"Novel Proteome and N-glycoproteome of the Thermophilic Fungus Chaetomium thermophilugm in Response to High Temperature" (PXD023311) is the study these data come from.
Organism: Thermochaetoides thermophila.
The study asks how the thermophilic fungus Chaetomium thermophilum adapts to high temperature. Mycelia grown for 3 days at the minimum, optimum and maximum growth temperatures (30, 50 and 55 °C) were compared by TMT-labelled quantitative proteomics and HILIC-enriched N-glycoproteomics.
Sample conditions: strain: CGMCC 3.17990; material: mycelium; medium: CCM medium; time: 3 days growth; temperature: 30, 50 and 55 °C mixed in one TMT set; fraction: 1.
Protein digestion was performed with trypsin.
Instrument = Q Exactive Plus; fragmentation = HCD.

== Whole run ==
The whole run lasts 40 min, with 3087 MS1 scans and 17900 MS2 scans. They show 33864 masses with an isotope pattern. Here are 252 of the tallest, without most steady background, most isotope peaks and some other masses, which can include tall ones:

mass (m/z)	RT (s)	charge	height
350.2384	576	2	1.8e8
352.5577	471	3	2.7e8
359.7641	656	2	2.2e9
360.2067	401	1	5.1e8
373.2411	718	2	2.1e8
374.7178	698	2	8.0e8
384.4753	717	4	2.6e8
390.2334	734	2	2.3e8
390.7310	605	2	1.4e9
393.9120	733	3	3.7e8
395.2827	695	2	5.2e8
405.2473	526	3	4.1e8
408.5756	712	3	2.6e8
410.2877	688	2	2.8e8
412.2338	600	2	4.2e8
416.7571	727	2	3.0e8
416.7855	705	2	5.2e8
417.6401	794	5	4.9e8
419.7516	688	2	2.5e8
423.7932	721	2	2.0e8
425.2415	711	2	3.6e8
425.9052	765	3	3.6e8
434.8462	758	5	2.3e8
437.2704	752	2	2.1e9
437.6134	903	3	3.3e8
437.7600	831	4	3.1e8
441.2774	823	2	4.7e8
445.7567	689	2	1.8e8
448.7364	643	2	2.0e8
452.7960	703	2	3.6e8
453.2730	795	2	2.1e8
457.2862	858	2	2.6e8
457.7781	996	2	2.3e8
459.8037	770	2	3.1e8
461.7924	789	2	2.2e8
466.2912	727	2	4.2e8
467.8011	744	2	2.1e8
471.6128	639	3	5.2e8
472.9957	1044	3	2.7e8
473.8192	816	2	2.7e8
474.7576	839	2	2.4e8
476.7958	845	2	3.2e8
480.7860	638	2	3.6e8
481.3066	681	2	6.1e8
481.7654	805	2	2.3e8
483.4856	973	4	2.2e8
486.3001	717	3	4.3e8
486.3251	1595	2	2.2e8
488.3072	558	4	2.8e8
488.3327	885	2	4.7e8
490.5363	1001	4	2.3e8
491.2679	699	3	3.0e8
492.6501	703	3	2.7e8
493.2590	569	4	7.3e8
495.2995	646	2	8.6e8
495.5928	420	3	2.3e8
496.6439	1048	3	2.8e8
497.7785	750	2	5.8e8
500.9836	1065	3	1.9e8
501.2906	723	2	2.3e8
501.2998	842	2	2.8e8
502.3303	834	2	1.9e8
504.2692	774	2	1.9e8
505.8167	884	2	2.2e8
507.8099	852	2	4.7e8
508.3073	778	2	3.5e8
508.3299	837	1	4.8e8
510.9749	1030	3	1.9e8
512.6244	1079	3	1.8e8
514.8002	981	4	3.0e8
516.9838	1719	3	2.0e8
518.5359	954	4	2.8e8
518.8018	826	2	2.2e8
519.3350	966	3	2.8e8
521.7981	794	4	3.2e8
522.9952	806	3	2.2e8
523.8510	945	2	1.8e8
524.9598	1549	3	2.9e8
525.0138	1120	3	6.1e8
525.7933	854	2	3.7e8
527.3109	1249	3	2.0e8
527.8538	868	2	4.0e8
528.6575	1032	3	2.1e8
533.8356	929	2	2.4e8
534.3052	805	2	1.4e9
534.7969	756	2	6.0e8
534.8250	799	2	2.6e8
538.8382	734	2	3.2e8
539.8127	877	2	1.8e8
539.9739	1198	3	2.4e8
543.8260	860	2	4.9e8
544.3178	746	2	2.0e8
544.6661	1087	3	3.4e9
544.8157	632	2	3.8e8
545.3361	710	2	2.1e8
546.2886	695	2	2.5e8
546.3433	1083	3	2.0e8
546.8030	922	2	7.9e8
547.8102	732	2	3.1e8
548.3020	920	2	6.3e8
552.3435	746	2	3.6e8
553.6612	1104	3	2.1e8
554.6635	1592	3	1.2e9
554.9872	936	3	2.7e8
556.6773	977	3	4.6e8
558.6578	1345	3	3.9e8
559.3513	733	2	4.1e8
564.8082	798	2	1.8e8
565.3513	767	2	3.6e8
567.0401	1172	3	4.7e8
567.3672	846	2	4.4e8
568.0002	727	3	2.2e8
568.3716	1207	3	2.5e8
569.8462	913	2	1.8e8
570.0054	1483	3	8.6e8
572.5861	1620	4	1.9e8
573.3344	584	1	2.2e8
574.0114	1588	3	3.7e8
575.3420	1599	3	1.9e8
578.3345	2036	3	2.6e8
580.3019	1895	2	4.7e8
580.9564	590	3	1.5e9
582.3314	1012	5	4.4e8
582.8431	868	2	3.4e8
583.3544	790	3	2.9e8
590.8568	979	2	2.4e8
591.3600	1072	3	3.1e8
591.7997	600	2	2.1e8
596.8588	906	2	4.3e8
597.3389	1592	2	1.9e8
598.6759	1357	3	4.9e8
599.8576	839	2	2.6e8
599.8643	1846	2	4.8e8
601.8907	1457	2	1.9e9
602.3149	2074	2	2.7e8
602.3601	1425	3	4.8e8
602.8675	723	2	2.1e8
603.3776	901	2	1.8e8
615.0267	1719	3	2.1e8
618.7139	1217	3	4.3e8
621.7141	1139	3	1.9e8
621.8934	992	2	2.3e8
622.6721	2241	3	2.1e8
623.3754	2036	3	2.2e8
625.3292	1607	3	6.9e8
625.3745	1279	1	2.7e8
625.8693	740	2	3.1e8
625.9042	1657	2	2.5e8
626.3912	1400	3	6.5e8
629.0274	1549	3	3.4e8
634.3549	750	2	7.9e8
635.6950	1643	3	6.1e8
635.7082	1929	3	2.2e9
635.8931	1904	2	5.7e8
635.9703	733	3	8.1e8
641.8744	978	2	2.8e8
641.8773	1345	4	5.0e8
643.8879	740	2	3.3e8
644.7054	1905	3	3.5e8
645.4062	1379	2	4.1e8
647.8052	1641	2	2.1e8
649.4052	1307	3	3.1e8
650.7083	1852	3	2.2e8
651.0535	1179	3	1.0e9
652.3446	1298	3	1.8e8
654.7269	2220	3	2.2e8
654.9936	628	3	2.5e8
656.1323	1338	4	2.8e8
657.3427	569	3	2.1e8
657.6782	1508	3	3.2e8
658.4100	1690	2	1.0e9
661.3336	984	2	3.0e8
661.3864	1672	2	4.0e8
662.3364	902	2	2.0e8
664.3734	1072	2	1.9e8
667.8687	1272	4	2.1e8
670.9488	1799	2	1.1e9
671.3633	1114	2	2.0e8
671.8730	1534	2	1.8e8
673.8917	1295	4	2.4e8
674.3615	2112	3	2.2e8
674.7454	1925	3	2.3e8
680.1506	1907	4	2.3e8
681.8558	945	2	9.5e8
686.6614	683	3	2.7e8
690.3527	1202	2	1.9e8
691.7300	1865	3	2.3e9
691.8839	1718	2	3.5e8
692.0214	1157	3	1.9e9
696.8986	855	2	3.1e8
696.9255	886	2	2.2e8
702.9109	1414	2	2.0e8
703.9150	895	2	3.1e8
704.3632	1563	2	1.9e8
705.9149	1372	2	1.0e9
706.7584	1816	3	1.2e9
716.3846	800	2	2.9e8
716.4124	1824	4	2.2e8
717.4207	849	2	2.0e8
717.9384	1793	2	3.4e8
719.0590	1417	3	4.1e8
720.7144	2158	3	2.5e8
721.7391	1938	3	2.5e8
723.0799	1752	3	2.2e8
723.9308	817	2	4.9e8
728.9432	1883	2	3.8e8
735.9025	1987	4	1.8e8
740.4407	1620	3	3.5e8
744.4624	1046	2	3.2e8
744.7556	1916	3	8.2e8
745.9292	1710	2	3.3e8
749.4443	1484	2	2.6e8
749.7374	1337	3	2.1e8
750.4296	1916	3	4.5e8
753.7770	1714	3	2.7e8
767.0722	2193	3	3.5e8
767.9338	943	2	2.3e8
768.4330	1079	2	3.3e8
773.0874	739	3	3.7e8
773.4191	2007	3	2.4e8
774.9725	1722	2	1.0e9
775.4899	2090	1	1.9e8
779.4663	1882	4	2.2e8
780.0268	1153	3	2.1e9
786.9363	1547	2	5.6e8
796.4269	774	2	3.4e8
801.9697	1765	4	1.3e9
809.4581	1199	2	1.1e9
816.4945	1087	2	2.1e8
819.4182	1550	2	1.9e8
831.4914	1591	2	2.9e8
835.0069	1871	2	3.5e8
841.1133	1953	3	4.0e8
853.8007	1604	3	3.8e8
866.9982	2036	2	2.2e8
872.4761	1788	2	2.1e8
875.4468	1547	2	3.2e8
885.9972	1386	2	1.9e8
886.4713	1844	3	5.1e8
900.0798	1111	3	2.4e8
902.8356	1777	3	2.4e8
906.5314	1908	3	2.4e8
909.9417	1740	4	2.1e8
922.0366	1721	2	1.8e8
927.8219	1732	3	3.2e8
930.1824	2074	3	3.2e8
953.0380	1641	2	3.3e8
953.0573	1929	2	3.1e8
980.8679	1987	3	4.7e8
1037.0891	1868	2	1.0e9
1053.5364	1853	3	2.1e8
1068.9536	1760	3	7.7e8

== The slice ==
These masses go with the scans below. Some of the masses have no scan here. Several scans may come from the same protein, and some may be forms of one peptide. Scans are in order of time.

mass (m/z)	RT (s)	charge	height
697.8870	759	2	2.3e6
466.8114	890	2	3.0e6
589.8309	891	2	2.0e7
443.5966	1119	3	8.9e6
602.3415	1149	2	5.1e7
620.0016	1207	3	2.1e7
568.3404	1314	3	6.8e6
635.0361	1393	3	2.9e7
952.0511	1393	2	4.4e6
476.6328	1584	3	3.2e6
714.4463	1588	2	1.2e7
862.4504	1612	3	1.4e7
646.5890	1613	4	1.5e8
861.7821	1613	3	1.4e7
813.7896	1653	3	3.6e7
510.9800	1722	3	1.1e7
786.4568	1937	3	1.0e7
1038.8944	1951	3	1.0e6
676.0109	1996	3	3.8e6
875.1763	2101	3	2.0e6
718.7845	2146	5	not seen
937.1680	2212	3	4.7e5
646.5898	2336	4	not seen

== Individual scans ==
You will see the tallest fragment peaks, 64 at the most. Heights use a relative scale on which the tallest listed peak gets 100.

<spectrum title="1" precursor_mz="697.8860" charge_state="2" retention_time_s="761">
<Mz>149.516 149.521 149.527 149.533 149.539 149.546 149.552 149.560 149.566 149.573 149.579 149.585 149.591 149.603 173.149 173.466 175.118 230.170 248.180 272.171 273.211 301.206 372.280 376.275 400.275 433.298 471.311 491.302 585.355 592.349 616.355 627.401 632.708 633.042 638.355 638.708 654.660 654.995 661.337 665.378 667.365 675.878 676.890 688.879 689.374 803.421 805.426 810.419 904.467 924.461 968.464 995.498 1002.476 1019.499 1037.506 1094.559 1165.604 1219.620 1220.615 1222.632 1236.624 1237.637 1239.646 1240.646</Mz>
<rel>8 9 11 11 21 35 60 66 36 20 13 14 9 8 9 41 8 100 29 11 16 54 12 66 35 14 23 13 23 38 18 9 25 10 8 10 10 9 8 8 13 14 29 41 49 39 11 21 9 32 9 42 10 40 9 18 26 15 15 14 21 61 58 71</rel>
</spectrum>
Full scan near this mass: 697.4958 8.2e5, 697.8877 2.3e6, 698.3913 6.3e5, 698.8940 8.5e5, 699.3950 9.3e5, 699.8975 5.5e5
Top hit: [+229.1629]-AVANW[+31.9898]TDK[+229.1629] (0.90)
Assigned peaks:
- 230.170: tag ion
- 273.211: a1
- 301.206: b1
- 372.280: a2
- 376.275: y1
- 400.275: b2
- 471.311: b3
- 491.302: y2
- 585.355: b4
- 592.349: y3
- 688.879: prec-H2O(2+)
- 689.374: prec-NH3(2+)
- 803.421: b5
- 810.419: y4
- 904.467: b6
- 924.461: y5
- 995.498: y6
- 1002.476: b7-NH3
- 1019.499: b7
- 1094.559: y7

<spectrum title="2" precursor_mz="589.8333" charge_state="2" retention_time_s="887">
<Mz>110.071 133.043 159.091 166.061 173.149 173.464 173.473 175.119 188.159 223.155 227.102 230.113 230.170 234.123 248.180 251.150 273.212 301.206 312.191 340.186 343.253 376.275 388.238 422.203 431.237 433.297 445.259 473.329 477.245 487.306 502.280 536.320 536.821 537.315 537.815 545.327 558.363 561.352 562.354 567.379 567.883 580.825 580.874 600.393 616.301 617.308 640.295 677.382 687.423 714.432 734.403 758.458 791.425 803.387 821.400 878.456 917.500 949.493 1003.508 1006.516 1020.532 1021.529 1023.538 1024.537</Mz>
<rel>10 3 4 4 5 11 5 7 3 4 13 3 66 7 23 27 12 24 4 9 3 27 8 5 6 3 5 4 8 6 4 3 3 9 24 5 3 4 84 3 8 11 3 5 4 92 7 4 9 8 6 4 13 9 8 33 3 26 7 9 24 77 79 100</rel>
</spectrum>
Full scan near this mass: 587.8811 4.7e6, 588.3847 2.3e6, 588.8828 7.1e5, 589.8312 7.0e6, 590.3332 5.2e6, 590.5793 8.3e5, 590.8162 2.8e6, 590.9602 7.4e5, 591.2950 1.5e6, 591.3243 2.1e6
Top hit: [+229.1629]-ASGGDWK[+229.1629] (0.99)
Assigned peaks:
- 159.091: immonium W
- 230.170: tag ion
- 273.212: a1
- 301.206: b1
- 376.275: y1
- 388.238: b2
- 445.259: b3
- 502.280: b4
- 545.327: y2-NH3
- 562.354: y2
- 580.825: prec-H2O(2+)
- 617.308: b5
- 677.382: y3
- 734.403: y4
- 791.425: y5
- 803.387: b6
- 878.456: y6

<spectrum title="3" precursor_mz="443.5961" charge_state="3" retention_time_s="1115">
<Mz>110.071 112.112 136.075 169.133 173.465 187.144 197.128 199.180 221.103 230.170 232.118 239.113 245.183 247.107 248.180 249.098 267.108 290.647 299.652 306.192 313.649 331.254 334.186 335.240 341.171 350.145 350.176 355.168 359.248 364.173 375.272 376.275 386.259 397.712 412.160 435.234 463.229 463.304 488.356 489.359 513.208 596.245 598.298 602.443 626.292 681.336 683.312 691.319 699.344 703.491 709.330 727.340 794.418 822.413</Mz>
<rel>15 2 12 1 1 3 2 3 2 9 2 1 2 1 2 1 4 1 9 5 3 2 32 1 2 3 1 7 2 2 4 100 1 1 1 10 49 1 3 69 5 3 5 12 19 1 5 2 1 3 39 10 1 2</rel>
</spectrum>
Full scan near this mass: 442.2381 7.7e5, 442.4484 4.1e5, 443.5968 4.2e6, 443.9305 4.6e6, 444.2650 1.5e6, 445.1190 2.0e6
Top hit: no reliable match

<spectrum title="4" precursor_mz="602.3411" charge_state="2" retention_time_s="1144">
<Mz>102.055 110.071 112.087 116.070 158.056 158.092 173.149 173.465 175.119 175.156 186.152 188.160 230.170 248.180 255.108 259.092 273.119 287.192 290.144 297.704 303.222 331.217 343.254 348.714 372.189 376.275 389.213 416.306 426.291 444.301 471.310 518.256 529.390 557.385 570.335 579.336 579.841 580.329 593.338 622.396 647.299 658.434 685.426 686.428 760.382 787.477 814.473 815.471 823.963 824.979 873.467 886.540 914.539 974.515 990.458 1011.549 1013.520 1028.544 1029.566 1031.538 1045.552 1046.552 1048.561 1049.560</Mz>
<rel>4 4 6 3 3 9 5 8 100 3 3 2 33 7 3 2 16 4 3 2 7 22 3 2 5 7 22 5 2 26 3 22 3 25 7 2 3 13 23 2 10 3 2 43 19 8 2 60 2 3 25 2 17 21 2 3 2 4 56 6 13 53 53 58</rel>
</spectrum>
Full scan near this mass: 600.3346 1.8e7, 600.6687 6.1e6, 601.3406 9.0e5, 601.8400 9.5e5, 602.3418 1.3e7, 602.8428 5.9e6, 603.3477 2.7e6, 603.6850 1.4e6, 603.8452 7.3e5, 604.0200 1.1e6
Top hit: [+229.1629]-TIIEEVDR (0.99)
Assigned peaks:
- 102.055: immonium E
- 112.087: immonium R-NH3
- 158.092: y1-NH3
- 175.119: y1
- 230.170: tag ion
- 259.092: int. EE
- 273.119: y2-NH3
- 290.144: y2
- 303.222: a1
- 331.217: b1
- 372.189: y3-NH3
- 389.213: y3
- 416.306: a2
- 426.291: b2-H2O
- 444.301: b2
- 518.256: y4
- 529.390: a3
- 557.385: b3
- 593.338: prec-H2O(2+)
- 647.299: y5
- 658.434: a4
- 686.428: b4
- 760.382: y6
- 787.477: a5
- 815.471: b5
- 873.467: y7
- 886.540: a6
- 914.539: b6
- 1011.549: b7-H2O
- 1029.566: b7

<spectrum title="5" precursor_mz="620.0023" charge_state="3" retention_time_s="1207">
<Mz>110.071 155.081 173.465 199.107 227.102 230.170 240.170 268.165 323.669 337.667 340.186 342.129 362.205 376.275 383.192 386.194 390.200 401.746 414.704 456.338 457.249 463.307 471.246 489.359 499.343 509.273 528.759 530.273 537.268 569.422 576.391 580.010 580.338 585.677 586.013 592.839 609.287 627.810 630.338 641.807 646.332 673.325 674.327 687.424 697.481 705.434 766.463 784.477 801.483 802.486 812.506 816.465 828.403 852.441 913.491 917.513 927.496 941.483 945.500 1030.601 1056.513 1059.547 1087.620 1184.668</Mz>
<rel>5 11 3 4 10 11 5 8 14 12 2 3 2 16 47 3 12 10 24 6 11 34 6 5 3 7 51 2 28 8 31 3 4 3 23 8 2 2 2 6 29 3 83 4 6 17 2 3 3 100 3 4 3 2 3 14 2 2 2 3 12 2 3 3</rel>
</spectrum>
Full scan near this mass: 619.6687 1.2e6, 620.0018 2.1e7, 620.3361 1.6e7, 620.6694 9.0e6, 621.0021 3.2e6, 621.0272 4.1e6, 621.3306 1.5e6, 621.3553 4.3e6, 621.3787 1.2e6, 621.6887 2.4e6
Top hit: [+229.1629]-C[+57.0215]FHPGLDPELSK[+229.1629] (0.99)
Assigned peaks:
- 110.071: immonium H
- 155.081: int. PG
- 199.107: int. PE-CO
- 227.102: int. PE
- 230.170: tag ion
- 268.165: int. PGL
- 337.667: b3(2+)
- 340.186: int. PEL
- 342.129: int. DPE
- 362.205: a1
- 376.275: y1
- 383.192: int. PGLD
- 386.194: b4(2+)
- 390.200: b1
- 401.746: y5(2+)
- 414.704: b5(2+)
- 463.307: y2
- 471.246: b6(2+)
- 509.273: a2
- 528.759: b7(2+)
- 537.268: b2
- 576.391: y3
- 592.839: y9(2+)
- 609.287: int. PGLDPE
- 641.807: b9(2+)
- 646.332: a3
- 674.327: b3
- 687.424: y4-H2O
- 705.434: y4
- 784.477: y5-H2O
- 802.486: y5
- 828.403: b5
- 913.491: a6
- 917.513: y6
- 941.483: b6
- 1030.601: y7
- 1056.513: b7
- 1087.620: y8
- 1184.668: y9

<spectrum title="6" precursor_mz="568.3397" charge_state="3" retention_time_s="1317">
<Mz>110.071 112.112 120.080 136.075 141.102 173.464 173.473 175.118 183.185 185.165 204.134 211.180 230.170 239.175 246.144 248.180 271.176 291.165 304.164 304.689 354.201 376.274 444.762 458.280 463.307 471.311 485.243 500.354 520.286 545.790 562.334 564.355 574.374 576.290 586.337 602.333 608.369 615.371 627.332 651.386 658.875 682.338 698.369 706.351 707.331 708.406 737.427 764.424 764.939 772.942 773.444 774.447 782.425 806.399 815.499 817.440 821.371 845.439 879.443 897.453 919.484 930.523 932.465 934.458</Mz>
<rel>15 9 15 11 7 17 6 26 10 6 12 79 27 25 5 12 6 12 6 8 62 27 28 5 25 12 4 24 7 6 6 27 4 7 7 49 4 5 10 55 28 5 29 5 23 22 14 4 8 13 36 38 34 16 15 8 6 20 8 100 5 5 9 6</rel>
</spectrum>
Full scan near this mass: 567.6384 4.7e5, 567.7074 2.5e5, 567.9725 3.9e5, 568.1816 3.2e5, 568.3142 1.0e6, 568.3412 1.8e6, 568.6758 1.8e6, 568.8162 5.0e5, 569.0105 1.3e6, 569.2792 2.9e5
Top hit: [+229.1629]-K[+229.1629]E[+57.0215]DLSDLVIR (0.85); else [+229.1629]-K[+229.1629]ED[+57.0215]LSDLVIR (0.05)
The site of the modification is ambiguous.
Assigned peaks (best match):
- 175.118: y1
- 230.170: tag ion
- 271.176: y2-NH3
- 444.762: b3(2+)
- 500.354: y4
- 562.334: prec-H2O(3+)
- 602.333: b6(2+)
- 658.875: b7(2+)
- 708.406: b8(2+)
- 815.499: y7
- 930.523: y8

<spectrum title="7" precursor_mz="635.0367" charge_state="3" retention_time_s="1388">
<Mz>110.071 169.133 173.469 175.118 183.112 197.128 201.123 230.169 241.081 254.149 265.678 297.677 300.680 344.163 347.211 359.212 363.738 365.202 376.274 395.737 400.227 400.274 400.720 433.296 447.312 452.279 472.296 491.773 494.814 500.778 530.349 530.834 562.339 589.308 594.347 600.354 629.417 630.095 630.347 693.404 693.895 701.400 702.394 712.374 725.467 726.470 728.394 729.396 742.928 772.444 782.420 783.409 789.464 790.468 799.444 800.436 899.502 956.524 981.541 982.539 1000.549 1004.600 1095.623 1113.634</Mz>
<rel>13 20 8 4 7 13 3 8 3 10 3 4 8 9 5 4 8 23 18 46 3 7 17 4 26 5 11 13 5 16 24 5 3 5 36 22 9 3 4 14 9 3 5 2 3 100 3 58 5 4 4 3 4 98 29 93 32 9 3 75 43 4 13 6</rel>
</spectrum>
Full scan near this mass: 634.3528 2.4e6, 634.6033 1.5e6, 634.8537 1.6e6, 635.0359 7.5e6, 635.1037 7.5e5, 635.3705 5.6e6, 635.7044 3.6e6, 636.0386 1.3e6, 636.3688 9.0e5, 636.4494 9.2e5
Top hit: [+229.1629]-EIQEAVTIPVM[+15.9949]AK[+229.1629] (0.99)
Assigned peaks:
- 169.133: int. PV-CO
- 183.112: int. VT-H2O
- 197.128: int. PV
- 201.123: int. VT
- 230.169: tag ion
- 265.678: y3-CH4SO(2+)
- 297.677: y3(2+)
- 344.163: int. PVM[+15.9949]
- 347.211: y4(2+)
- 359.212: b1
- 363.738: y5-CH4SO(2+)
- 376.274: y1
- 395.737: y5(2+)
- 447.312: y2
- 452.279: y6(2+)
- 472.296: b2
- 530.349: y3-CH4SO
- 594.347: y3
- 600.354: b3
- 629.417: y4-CH4SO
- 701.400: a4
- 712.374: b4-NH3
- 726.470: y5-CH4SO
- 729.396: b4
- 772.444: a5
- 782.420: b5-H2O
- 783.409: b5-NH3
- 790.468: y5
- 800.436: b5
- 899.502: b6
- 982.539: b7-H2O
- 1000.549: b7
- 1004.600: y7
- 1095.623: b8-H2O
- 1113.634: b8

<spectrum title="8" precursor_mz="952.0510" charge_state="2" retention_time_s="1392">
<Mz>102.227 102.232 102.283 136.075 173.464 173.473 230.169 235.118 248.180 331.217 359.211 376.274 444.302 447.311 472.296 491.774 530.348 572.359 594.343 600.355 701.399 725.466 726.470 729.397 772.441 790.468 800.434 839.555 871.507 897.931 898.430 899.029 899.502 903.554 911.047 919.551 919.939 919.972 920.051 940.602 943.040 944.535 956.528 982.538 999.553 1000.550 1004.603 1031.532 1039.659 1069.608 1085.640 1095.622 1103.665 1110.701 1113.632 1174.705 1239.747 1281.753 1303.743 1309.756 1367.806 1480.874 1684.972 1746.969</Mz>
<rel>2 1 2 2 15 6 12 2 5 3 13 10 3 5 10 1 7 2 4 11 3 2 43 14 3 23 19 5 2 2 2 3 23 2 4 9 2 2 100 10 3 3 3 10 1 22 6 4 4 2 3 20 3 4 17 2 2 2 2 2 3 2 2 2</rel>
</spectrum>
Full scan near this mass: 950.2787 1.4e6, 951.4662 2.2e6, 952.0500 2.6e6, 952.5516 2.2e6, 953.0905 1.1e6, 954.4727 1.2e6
The same neutral mass as scan 7, in a different charge state and at about the same time. Recurring here: scan 7's b6, b7, b8, y1, y2, y3, y5 and y7.
Top hit: [+229.1629]-EIQEAVTIPVM[+15.9949]AK[+229.1629] (0.99)
Assigned peaks:
- 230.169: tag ion
- 331.217: a1
- 359.211: b1
- 376.274: y1
- 444.302: a2
- 447.311: y2
- 472.296: b2
- 530.348: y3-CH4SO
- 572.359: a3
- 594.343: y3
- 600.355: b3
- 701.399: a4
- 726.470: y5-CH4SO
- 729.397: b4
- 772.441: a5
- 790.468: y5
- 800.434: b5
- 839.555: y6-CH4SO
- 871.507: a6
- 899.502: b6
- 903.554: y6
- 920.051: prec-CH4SO(2+)
- 940.602: y7-CH4SO
- 943.040: prec-H2O(2+)
- 982.538: b7-H2O
- 1000.550: b7
- 1004.603: y7
- 1085.640: a8
- 1095.622: b8-H2O
- 1103.665: y8
- 1110.701: y9-CH4SO
- 1113.632: b8
- 1174.705: y9
- 1239.747: y10-CH4SO
- 1281.753: a10
- 1303.743: y10
- 1309.756: b10
- 1367.806: y11-CH4SO

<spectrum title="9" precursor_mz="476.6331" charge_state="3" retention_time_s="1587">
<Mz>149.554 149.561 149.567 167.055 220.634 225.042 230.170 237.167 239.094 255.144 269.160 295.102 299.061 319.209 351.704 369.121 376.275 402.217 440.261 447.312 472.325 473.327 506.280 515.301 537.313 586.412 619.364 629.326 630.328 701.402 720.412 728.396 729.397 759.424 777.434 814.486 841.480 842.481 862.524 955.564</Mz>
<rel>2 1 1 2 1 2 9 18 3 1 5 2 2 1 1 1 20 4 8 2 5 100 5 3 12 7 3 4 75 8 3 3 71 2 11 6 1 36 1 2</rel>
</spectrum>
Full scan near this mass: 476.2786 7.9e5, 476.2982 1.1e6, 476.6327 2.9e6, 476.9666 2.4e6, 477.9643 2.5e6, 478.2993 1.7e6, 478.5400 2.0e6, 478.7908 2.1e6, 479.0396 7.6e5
Top hit: [+229.1629]-GDLDVIIPK[+229.1629] (0.99)
Assigned peaks:
- 230.170: tag ion
- 237.167: y2(2+)
- 376.275: y1
- 402.217: b2
- 473.327: y2
- 515.301: b3
- 586.412: y3
- 630.328: b4
- 701.402: a5
- 729.397: b5
- 814.486: a6
- 842.481: b6
- 955.564: b7

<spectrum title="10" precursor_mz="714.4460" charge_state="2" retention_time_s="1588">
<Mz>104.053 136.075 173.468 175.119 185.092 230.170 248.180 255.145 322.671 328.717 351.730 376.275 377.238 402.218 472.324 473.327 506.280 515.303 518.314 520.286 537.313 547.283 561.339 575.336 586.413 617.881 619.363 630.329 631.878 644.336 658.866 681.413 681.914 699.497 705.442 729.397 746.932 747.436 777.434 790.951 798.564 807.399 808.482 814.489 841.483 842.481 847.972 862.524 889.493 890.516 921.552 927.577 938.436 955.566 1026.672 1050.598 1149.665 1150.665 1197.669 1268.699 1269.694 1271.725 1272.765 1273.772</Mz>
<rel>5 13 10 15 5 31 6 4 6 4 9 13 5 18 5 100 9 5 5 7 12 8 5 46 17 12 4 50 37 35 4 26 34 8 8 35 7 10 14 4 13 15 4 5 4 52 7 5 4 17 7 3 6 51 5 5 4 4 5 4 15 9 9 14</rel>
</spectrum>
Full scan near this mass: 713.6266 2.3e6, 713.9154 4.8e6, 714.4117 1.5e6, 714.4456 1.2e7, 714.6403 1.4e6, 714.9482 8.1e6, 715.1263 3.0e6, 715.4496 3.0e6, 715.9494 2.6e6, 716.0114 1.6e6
Same neutral mass as scan 9, in a different charge state and at about the same time. The peaks in common include scan 9's b3, b4, b5, b6, b7, y1, y2 and y3.
Top hit: [+229.1629]-GDLDVIIPK[+229.1629] (0.99)
Assigned peaks:
- 230.170: tag ion
- 376.275: y1
- 402.218: b2
- 473.327: y2
- 515.303: b3
- 586.413: y3
- 630.329: b4
- 699.497: y4
- 705.442: prec-H2O(2+)
- 729.397: b5
- 798.564: y5
- 814.489: a6
- 842.481: b6
- 927.577: a7
- 955.566: b7
- 1026.672: y7

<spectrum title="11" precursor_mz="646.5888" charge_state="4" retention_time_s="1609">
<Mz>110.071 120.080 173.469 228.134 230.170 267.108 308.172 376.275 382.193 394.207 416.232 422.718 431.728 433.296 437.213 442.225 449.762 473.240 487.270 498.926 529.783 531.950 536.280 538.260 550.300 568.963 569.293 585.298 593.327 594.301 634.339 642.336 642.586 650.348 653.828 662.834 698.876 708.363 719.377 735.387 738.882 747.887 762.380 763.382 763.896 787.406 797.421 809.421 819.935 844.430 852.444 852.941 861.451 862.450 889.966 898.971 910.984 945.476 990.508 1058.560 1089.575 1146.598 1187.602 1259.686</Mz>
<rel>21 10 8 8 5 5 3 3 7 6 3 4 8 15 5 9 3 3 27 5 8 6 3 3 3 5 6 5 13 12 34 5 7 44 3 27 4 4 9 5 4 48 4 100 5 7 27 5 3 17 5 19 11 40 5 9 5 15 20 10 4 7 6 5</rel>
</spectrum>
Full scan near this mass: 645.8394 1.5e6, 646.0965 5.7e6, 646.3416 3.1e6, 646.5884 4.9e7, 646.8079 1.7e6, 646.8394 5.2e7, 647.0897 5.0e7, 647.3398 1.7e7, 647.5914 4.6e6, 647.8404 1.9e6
Top hit: [+229.1629]-DAAFEVQVGLHELTGHGC[+57.0215]GK[+229.1629] (0.99)
Assigned peaks:
- 110.071: immonium H
- 120.080: immonium F
- 228.134: int. VQ
- 230.170: tag ion
- 267.108: int. HE
- 308.172: int. GLH
- 376.275: y1
- 394.207: y5(2+)
- 416.232: b2
- 422.718: y6(2+)
- 433.296: y2
- 437.213: int. GLHE
- 442.225: y10(3+)
- 473.240: y7(2+)
- 487.270: b3
- 498.926: y12(3+)
- 529.783: y8(2+)
- 531.950: y13(3+)
- 585.298: y9-H2O(2+)
- 593.327: y3
- 594.301: y9(2+)
- 634.339: b4
- 642.336: prec-NH3(4+)
- 642.586: prec-NH3(4+) M+1
- 650.348: y4
- 653.828: y10-H2O(2+)
- 662.834: y10(2+)
- 698.876: b11(2+)
- 719.377: y11(2+)
- 735.387: a5
- 738.882: y12-H2O(2+)
- 747.887: y12(2+)
- 763.382: b5
- 787.406: y5
- 797.421: y13(2+)
- 819.935: b13(2+)
- 844.430: y6
- 852.444: y14-H2O(2+)
- 852.941: y14-NH3(2+)
- 861.451: y14(2+)
- 862.450: b6
- 889.966: b15-H2O(2+)
- 898.971: b15(2+)
- 910.984: y15(2+)
- 945.476: y7
- 990.508: b7
- 1058.560: y8
- 1089.575: b8
- 1146.598: b9
- 1187.602: y9
- 1259.686: b10

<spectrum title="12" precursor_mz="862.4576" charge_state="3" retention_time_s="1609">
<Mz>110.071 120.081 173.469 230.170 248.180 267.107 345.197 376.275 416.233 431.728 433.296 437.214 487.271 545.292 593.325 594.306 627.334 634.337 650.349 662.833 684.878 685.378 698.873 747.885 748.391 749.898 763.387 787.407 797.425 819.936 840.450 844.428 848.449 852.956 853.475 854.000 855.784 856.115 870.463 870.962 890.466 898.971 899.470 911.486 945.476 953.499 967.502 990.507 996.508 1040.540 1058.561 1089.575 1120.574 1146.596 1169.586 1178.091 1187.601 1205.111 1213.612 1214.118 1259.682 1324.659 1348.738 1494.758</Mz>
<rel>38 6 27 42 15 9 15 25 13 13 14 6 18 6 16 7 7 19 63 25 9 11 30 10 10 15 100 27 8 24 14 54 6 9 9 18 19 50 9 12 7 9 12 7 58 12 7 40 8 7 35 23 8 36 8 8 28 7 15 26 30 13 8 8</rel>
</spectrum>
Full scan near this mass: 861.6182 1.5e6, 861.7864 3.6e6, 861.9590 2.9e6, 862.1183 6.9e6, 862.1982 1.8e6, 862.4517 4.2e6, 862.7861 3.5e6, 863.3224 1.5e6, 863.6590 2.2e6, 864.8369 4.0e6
Top hit: [+229.1629]-DAAFEVQVGLHELTGHGC[+57.0215]GK[+229.1629] isolated at M+2 (0.90)
Assigned peaks:
- 110.071: immonium H
- 120.081: immonium F
- 230.170: tag ion
- 267.107: int. HE
- 345.197: b1
- 376.275: y1
- 416.233: b2
- 433.296: y2
- 437.214: int. GLHE
- 487.271: b3
- 593.325: y3
- 594.306: y9(2+)
- 634.337: b4
- 650.349: y4
- 662.833: y10(2+)
- 698.873: b11(2+)
- 747.885: y12(2+)
- 748.391: y12(2+) M+1
- 763.387: b5
- 787.407: y5
- 797.425: y13(2+)
- 819.936: b13(2+)
- 844.428: y6
- 855.784: prec-H2O(3+)
- 856.115: prec-NH3(3+)
- 870.463: b14(2+)
- 870.962: b14(2+) M+1
- 898.971: b15(2+)
- 899.470: b15(2+) M+1
- 945.476: y7
- 967.502: b16(2+)
- 990.507: b7
- 1040.540: y8-H2O
- 1058.561: y8
- 1089.575: b8
- 1146.596: b9
- 1169.586: y9-H2O
- 1187.601: y9
- 1259.682: b10
- 1324.659: y10
- 1494.758: y12

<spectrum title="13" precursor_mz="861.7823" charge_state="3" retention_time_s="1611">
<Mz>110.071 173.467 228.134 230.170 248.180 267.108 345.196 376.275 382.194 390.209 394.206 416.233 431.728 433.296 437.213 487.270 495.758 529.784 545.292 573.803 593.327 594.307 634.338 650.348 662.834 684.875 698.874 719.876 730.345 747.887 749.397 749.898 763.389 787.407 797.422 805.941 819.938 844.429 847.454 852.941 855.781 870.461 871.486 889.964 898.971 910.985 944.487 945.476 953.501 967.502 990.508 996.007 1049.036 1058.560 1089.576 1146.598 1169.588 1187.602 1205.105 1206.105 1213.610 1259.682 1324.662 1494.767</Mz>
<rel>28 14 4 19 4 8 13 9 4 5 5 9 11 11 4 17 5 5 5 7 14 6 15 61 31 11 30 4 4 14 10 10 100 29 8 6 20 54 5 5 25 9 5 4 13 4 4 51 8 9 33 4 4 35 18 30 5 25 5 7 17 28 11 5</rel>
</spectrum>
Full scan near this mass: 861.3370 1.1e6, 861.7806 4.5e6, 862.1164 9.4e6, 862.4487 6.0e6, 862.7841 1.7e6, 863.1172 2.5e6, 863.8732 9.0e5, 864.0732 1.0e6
Same neutral mass as scan 11, in a different charge state and at about the same time. The peaks in common include that scan's y8, y8(2+), y9, y9(2+), y10(2+), y12(2+), y13(2+) and y15(2+).
Top hit: [+229.1629]-DAAFEVQVGLHELTGHGC[+57.0215]GK[+229.1629] (0.99)
Assigned peaks:
- 110.071: immonium H
- 228.134: int. VQ
- 230.170: tag ion
- 267.108: int. HE
- 345.196: b1
- 376.275: y1
- 394.206: y5(2+)
- 416.233: b2
- 433.296: y2
- 437.213: int. GLHE
- 487.270: b3
- 529.784: y8(2+)
- 593.327: y3
- 594.307: y9(2+)
- 634.338: b4
- 650.348: y4
- 662.834: y10(2+)
- 698.874: b11(2+)
- 747.887: y12(2+)
- 763.389: b5
- 787.407: y5
- 797.422: y13(2+)
- 819.938: b13(2+)
- 844.429: y6
- 852.941: y14-NH3(2+)
- 855.781: prec-H2O(3+)
- 870.461: b14(2+)
- 889.964: b15-H2O(2+)
- 898.971: b15(2+)
- 910.985: y15(2+)
- 945.476: y7
- 967.502: b16(2+)
- 990.508: b7
- 996.007: b17(2+)
- 1049.036: y17(2+)
- 1058.560: y8
- 1089.576: b8
- 1146.598: b9
- 1169.588: y9-H2O
- 1187.602: y9
- 1259.682: b10
- 1324.662: y10
- 1494.767: y12

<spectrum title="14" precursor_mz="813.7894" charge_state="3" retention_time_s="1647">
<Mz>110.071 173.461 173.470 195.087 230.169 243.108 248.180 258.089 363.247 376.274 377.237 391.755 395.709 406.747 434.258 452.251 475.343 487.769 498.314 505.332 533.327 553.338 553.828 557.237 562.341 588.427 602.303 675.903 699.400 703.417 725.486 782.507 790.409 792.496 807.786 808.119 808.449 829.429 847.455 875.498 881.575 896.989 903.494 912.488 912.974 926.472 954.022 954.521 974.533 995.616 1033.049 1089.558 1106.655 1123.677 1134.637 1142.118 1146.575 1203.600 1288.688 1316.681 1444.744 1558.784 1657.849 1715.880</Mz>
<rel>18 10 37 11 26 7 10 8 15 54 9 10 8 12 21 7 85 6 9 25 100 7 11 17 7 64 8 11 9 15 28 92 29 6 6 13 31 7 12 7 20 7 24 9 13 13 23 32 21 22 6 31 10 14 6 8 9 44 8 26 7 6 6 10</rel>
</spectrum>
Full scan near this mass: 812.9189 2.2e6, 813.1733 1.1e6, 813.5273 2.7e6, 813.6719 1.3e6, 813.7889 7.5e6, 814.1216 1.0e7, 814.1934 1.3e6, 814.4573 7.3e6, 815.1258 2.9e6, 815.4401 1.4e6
Top hit: [+229.1629]-FGVPC[+57.0215]IADGGIQNVGHIVK[+229.1629] (0.99)
Assigned peaks:
- 110.071: immonium H
- 195.087: int. GH
- 230.169: tag ion
- 243.108: int. QN
- 258.089: int. PC[+57.0215]
- 363.247: y4(2+)
- 376.274: y1
- 377.237: b1
- 391.755: y5(2+)
- 434.258: b2
- 475.343: y2
- 498.314: y7(2+)
- 505.332: a3
- 533.327: b3
- 553.828: y8-NH3(2+)
- 557.237: int. PC[+57.0215]IAD
- 562.341: y8(2+)
- 588.427: y3
- 675.903: y11(2+)
- 725.486: y4
- 782.507: y5
- 790.409: b5
- 807.786: prec-H2O(3+)
- 808.119: prec-NH3(3+)
- 808.449: prec-NH3(3+) M+1
- 875.498: a6
- 881.575: y6
- 896.989: y15-NH3(2+)
- 903.494: b6
- 926.472: b16(2+)
- 954.022: y16(2+)
- 954.521: y16(2+) M+1
- 974.533: b7
- 995.616: y7
- 1089.558: b8
- 1106.655: y8-NH3
- 1123.677: y8
- 1146.575: b9
- 1203.600: b10
- 1288.688: a11
- 1316.681: b11
- 1444.744: b12
- 1558.784: b13
- 1657.849: b14

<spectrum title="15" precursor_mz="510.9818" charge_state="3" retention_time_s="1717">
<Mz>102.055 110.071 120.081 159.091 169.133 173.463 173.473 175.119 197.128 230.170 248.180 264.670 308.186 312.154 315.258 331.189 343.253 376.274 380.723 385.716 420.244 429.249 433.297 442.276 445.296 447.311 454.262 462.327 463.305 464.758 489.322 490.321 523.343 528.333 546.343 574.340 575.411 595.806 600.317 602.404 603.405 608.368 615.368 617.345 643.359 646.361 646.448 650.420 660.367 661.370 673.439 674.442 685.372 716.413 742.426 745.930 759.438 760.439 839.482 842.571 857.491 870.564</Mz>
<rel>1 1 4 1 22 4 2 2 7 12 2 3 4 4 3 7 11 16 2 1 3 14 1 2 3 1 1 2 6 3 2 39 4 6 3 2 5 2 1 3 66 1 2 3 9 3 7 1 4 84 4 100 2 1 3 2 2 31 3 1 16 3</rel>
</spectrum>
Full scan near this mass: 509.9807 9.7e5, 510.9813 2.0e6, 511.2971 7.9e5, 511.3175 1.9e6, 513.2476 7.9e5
Top hit: [+229.1629]-TVNAEIARAK[+229.1629] (0.35); else something unlisted (0.65)
Assigned peaks:
- 102.055: immonium E
- 230.170: tag ion
- 376.274: y1
- 447.311: y2
- 603.405: y3
- 615.368: b4
- 674.442: y4
- 839.482: b6-H2O
- 857.491: b6

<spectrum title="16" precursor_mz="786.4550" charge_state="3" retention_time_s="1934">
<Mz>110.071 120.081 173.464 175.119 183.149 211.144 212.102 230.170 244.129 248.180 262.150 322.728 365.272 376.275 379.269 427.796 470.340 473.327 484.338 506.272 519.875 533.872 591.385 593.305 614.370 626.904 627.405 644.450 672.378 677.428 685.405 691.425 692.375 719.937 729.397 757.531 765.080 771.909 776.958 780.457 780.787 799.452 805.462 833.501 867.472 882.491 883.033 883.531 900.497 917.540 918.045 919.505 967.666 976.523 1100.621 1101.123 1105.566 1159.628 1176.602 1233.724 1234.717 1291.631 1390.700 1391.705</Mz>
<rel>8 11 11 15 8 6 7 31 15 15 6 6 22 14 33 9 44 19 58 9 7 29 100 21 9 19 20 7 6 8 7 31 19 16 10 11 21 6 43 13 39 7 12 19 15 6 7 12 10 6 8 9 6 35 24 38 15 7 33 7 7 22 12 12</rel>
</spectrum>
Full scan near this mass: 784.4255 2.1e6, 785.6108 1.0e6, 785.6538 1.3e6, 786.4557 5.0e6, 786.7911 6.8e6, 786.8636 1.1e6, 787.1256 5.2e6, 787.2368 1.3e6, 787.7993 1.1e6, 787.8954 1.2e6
Top hit: [+229.1629]-GK[+229.1629]LPIVDAEGNLVSMISR (0.99)
Assigned peaks:
- 175.119: y1
- 183.149: int. LP-CO
- 211.144: int. LP
- 230.170: tag ion
- 262.150: y2
- 322.728: b2(2+)
- 379.269: b3(2+)
- 427.796: b4(2+)
- 484.338: b5(2+)
- 506.272: y4
- 533.872: b6(2+)
- 591.385: b7(2+)
- 593.305: y5
- 626.904: b8(2+)
- 627.405: b8(2+) M+1
- 644.450: b2
- 691.425: b9(2+)
- 692.375: y6
- 719.937: b10(2+)
- 757.531: b3
- 776.958: b11(2+)
- 780.457: prec-H2O(3+)
- 780.787: prec-NH3(3+)
- 805.462: y7
- 833.501: b12(2+)
- 883.033: b13(2+)
- 883.531: b13(2+) M+1
- 917.540: b14-H2O(2+)
- 918.045: b14-NH3(2+)
- 919.505: y8
- 967.666: b5
- 976.523: y9
- 1105.566: y10
- 1176.602: y11
- 1291.631: y12
- 1390.700: y13
- 1391.705: y13 M+1

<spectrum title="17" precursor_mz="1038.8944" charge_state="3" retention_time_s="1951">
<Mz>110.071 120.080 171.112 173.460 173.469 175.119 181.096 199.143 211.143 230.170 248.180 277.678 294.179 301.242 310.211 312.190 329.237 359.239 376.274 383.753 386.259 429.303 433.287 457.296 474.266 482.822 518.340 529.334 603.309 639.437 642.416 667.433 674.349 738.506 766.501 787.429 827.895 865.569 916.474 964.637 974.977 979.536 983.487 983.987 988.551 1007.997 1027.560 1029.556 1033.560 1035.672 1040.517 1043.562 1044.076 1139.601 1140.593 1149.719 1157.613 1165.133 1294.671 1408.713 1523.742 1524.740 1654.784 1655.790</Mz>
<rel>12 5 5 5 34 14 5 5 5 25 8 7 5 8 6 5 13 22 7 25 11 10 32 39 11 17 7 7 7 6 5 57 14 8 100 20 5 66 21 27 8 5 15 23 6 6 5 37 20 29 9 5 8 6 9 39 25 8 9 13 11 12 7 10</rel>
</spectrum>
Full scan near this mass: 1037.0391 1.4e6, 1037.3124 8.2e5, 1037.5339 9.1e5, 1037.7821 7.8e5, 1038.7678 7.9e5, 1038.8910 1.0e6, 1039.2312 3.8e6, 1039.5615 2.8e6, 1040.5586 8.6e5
Top hit: [+229.1629]-VGAPLVVVANPTLMDNHQLELAEDLAR (0.99)
Assigned peaks:
- 110.071: immonium H
- 171.112: int. VA
- 175.119: y1
- 199.143: int. VV
- 211.143: int. PL
- 230.170: tag ion
- 294.179: int. PTL-H2O
- 301.242: a1
- 310.211: int. PLV
- 312.190: int. PTL
- 329.237: b1
- 359.239: y3
- 386.259: b2
- 429.303: a3
- 457.296: b3
- 474.266: y4
- 603.309: y5
- 639.437: a5
- 667.433: b5
- 674.349: y6
- 738.506: a6
- 766.501: b6
- 787.429: y7
- 827.895: y14(2+)
- 865.569: b7
- 916.474: y8
- 964.637: b8
- 974.977: y17-NH3(2+)
- 979.536: b17(2+)
- 983.487: y17(2+)
- 983.987: y17(2+) M+1
- 1029.556: y9
- 1035.672: b9
- 1040.517: y18(2+)
- 1043.562: b18(2+)
- 1139.601: y10-H2O
- 1140.593: y10-NH3
- 1149.719: b10
- 1157.613: y10
- 1294.671: y11
- 1408.713: y12
- 1523.742: y13
- 1524.740: y13 M+1
- 1654.784: y14
- 1655.790: y14 M+1

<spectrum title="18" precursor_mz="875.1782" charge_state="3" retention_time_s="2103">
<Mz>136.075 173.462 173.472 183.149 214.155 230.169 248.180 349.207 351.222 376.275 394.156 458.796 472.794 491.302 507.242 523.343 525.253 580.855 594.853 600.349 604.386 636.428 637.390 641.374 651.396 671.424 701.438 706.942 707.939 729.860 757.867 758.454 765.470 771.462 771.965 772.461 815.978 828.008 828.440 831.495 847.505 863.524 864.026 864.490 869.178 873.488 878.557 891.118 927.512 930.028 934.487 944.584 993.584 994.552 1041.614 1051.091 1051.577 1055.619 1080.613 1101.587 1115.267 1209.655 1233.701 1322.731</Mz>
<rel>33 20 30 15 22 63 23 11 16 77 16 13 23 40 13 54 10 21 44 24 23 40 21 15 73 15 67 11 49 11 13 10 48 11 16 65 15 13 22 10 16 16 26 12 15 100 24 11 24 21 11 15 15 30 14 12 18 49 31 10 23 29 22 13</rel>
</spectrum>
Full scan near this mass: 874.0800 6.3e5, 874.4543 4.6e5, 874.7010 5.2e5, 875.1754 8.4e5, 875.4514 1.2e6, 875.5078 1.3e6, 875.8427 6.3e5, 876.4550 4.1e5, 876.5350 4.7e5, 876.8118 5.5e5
Top hit: [+229.1629]-DEK[+229.1629]LPFLLESDIELFK[+229.1629] (0.99)
Assigned peaks:
- 230.169: tag ion
- 376.275: y1
- 472.794: b4(2+)
- 523.343: y2
- 594.853: b6(2+)
- 636.428: y3
- 651.396: b7(2+)
- 707.939: b8(2+)
- 765.470: y4
- 772.461: b9(2+)
- 815.978: b10(2+)
- 831.495: b3
- 864.490: b11-H2O(2+)
- 869.178: prec-H2O(3+)
- 873.488: b11(2+)
- 878.557: y5
- 930.028: b12(2+)
- 944.584: b4
- 993.584: y6
- 994.552: b13(2+)
- 1051.091: b14(2+)
- 1080.613: y7
- 1209.655: y8
- 1322.731: y9

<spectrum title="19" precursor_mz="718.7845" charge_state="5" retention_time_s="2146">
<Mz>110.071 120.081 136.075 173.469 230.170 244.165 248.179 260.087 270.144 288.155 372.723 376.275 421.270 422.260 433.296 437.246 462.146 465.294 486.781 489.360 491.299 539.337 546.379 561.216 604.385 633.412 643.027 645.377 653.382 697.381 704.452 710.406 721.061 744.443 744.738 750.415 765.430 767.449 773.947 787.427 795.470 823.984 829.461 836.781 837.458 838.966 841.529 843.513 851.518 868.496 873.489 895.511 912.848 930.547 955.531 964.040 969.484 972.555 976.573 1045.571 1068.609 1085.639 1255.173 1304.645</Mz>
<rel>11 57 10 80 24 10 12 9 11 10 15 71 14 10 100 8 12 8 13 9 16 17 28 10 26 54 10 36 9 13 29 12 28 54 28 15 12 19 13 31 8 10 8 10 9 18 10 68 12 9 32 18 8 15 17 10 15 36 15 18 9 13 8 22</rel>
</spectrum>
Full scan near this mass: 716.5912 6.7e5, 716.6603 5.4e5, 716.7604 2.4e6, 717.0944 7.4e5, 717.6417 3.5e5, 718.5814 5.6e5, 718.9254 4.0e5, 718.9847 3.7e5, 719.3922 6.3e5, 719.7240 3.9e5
Top hit: [+229.1629]-K[+229.1629]AGVDEEGLTAFLHYAAQFLGN[+0.9840]SGNYK[+229.1629] isolated at M+1 (0.85); else something unlisted (0.15)
Assigned peaks:
- 110.071: immonium H
- 120.081: immonium F
- 136.075: immonium Y
- 230.170: tag ion
- 260.087: int. GN[+0.9840]S
- 376.275: y1
- 465.294: b5(2+)
- 539.337: y2
- 643.027: b14(3+)
- 653.382: y3
- 697.381: b15(3+)
- 710.406: y4
- 721.061: b16(3+)
- 744.738: b17(3+)
- 765.430: b11(2+)
- 787.427: b18(3+)
- 838.966: b12(2+)
- 895.511: b13(2+)
- 955.531: b14-NH3(2+)
- 964.040: b14(2+)
- 969.484: y7
- 1045.571: b15(2+)

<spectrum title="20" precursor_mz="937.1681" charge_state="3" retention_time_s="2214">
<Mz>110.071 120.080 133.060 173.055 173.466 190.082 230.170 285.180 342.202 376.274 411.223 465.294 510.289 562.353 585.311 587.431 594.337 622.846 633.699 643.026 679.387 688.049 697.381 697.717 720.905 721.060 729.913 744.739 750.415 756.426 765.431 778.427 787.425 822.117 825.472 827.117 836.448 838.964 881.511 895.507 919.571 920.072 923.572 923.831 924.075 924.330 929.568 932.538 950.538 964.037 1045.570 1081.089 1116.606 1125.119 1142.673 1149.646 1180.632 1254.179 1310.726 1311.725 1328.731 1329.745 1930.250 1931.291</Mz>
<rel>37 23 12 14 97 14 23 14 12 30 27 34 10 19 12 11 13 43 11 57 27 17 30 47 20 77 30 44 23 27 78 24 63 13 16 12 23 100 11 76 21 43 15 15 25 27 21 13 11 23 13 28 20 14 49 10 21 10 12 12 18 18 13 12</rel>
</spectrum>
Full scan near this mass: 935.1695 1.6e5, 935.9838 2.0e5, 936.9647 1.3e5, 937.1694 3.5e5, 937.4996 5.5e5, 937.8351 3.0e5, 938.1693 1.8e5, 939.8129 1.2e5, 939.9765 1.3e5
Top hit: [+229.1629]-K[+229.1629]AGVDEEGLTAFLHYAAQFLGN (0.99)
Assigned peaks:
- 110.071: immonium H
- 120.080: immonium F
- 133.060: y1
- 173.055: y2-NH3
- 190.082: y2
- 230.170: tag ion
- 465.294: b5(2+)
- 587.431: b1
- 594.337: b7(2+)
- 622.846: b8(2+)
- 679.387: b9(2+)
- 720.905: b10-H2O(2+)
- 729.913: b10(2+)
- 756.426: b11-H2O(2+)
- 765.431: b11(2+)
- 838.964: b12(2+)
- 895.507: b13(2+)
- 964.037: b14(2+)
- 1045.570: b15(2+)
- 1081.089: b16(2+)
- 1116.606: b17(2+)
- 1180.632: b18(2+)
- 1254.179: b19(2+)

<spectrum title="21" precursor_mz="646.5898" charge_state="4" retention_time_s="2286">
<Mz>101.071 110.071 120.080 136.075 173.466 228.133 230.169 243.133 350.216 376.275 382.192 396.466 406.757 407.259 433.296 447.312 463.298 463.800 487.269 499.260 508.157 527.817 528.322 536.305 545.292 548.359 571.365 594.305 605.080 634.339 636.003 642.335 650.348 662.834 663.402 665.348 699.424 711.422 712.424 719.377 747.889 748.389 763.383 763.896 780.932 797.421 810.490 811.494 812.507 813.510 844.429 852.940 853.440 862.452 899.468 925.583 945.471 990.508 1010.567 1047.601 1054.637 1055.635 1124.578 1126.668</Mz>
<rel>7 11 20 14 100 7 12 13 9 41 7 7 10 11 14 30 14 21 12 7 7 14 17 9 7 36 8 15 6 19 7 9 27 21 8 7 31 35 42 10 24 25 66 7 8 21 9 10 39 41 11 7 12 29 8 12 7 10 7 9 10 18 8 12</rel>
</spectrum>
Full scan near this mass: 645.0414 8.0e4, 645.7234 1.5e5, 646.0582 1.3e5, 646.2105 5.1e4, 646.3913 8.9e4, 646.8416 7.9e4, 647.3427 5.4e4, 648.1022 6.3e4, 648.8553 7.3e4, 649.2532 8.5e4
The same precursor as scan 11, but 11 min later. Recurring here: scan 11's y4, y6, y7, y9(2+), y10(2+), y11(2+), y12(2+) and y13(2+).
Top hit: [+229.1629]-DAAFEVQVGLHELTGHGC[+57.0215]GK[+229.1629] (0.99)
Assigned peaks:
- 101.071: immonium Q
- 110.071: immonium H
- 120.080: immonium F
- 230.169: tag ion
- 376.275: y1
- 433.296: y2
- 487.269: b3
- 594.305: y9(2+)
- 634.339: b4
- 642.335: prec-NH3(4+)
- 650.348: y4
- 662.834: y10(2+)
- 719.377: y11(2+)
- 747.889: y12(2+)
- 748.389: y12(2+) M+1
- 763.383: b5
- 797.421: y13(2+)
- 844.429: y6
- 852.940: y14-NH3(2+)
- 853.440: y14-NH3(2+) M+1
- 862.452: b6
- 945.471: y7
- 990.508: b7
Probably co-isolated: [+229.1629]-VIEQLLEAVYTAK[+229.1629], charge 3, m/z 645.72; its peaks: y2 447.312, y3 548.359, b3 571.365, b4 699.424, y4 711.422, y5 810.490, b5 812.507, y7 1010.567, b7 1054.637

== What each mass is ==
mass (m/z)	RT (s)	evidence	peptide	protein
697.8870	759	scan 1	[+229.1629]-AVANW[+31.9898]TDK[+229.1629]	pyridoxal 5'-phosphate synthase (glutamine hydrolyzing) (G0S7V9)
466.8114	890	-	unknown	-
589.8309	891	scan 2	[+229.1629]-ASGGDWK[+229.1629]	Dipeptidyl peptidase 3 (G0S0D1)
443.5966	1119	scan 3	unknown	-
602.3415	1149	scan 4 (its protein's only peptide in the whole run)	[+229.1629]-TIIEEVDR	Large ribosomal subunit protein mL53 (G0SBP2) (rests on one peptide)
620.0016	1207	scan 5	[+229.1629]-C[+57.0215]FHPGLDPELSK[+229.1629]	EFM4
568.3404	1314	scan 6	[+229.1629]-K[+229.1629]E[+57.0215]DLSDLVIR (site uncertain)	Dipeptidyl peptidase 3 (G0S0D1)
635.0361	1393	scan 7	[+229.1629]-EIQEAVTIPVM[+15.9949]AK[+229.1629]	pyridoxal 5'-phosphate synthase (glutamine hydrolyzing) (G0S7V9)
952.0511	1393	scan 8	[+229.1629]-EIQEAVTIPVM[+15.9949]AK[+229.1629]	pyridoxal 5'-phosphate synthase (glutamine hydrolyzing) (G0S7V9)
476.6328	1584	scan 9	[+229.1629]-GDLDVIIPK[+229.1629]	EFM4
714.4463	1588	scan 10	[+229.1629]-GDLDVIIPK[+229.1629]	EFM4
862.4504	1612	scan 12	[+229.1629]-DAAFEVQVGLHELTGHGC[+57.0215]GK[+229.1629] isolated at M+2	Dipeptidyl peptidase 3 (G0S0D1)
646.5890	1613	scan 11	[+229.1629]-DAAFEVQVGLHELTGHGC[+57.0215]GK[+229.1629]	Dipeptidyl peptidase 3 (G0S0D1)
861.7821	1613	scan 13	[+229.1629]-DAAFEVQVGLHELTGHGC[+57.0215]GK[+229.1629]	Dipeptidyl peptidase 3 (G0S0D1)
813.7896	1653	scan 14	[+229.1629]-FGVPC[+57.0215]IADGGIQNVGHIVK[+229.1629]	Inosine-5'-monophosphate dehydrogenase (G0SF13)
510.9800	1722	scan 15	[+229.1629]-TVNAEIARAK[+229.1629] (only a guess)	pyridoxal 5'-phosphate synthase (glutamine hydrolyzing) (G0S7V9), if the peptide is right
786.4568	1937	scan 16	[+229.1629]-GK[+229.1629]LPIVDAEGNLVSMISR	Inosine-5'-monophosphate dehydrogenase (G0SF13)
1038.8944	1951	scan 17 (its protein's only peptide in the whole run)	[+229.1629]-VGAPLVVVANPTLMDNHQLELAEDLAR	ALG13 (rests on one peptide)
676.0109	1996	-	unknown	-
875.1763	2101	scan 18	[+229.1629]-DEK[+229.1629]LPFLLESDIELFK[+229.1629]	Dipeptidyl peptidase 3 (G0S0D1)
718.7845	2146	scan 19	[+229.1629]-K[+229.1629]AGVDEEGLTAFLHYAAQFLGN[+0.9840]SGNYK[+229.1629] isolated at M+1	Dipeptidyl peptidase 3 (G0S0D1)
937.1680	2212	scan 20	[+229.1629]-K[+229.1629]AGVDEEGLTAFLHYAAQFLGN	Dipeptidyl peptidase 3 (G0S0D1)
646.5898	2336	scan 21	[+229.1629]-DAAFEVQVGLHELTGHGC[+57.0215]GK[+229.1629]	Dipeptidyl peptidase 3 (G0S0D1)

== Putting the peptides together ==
- Scans 1, 7 and 8: 2 peptides of pyridoxal 5'-phosphate synthase (glutamine hydrolyzing) (CTHT_0037170, G0S7V9, Chaetomium thermophilum). These scans cover residues 79-91 and 272-279 of its 312 residues. Scan 15 may belong here too.
- Scans 2, 6, 11, 12, 13, 18, 19, 20 and 21: 6 peptides of Dipeptidyl peptidase 3 (CTHT_0009590, G0S0D1, Chaetomium thermophilum). These scans cover residues 72-78, 83-109, 418-433, 437-456 and 597-606 of its 717 residues.
- Scans 5, 9 and 10: 2 peptides of Protein-lysine N-methyltransferase EFM4 (EFM4, G0S6J0, Chaetomium thermophilum). These scans cover residues 741-752 and 1116-1124 of its 1237 residues.
- Scans 14 and 16: 2 peptides of Inosine-5'-monophosphate dehydrogenase (CTHT_0060430, G0SF13, Chaetomium thermophilum). These scans cover residues 222-239 and 373-391 of its 543 residues.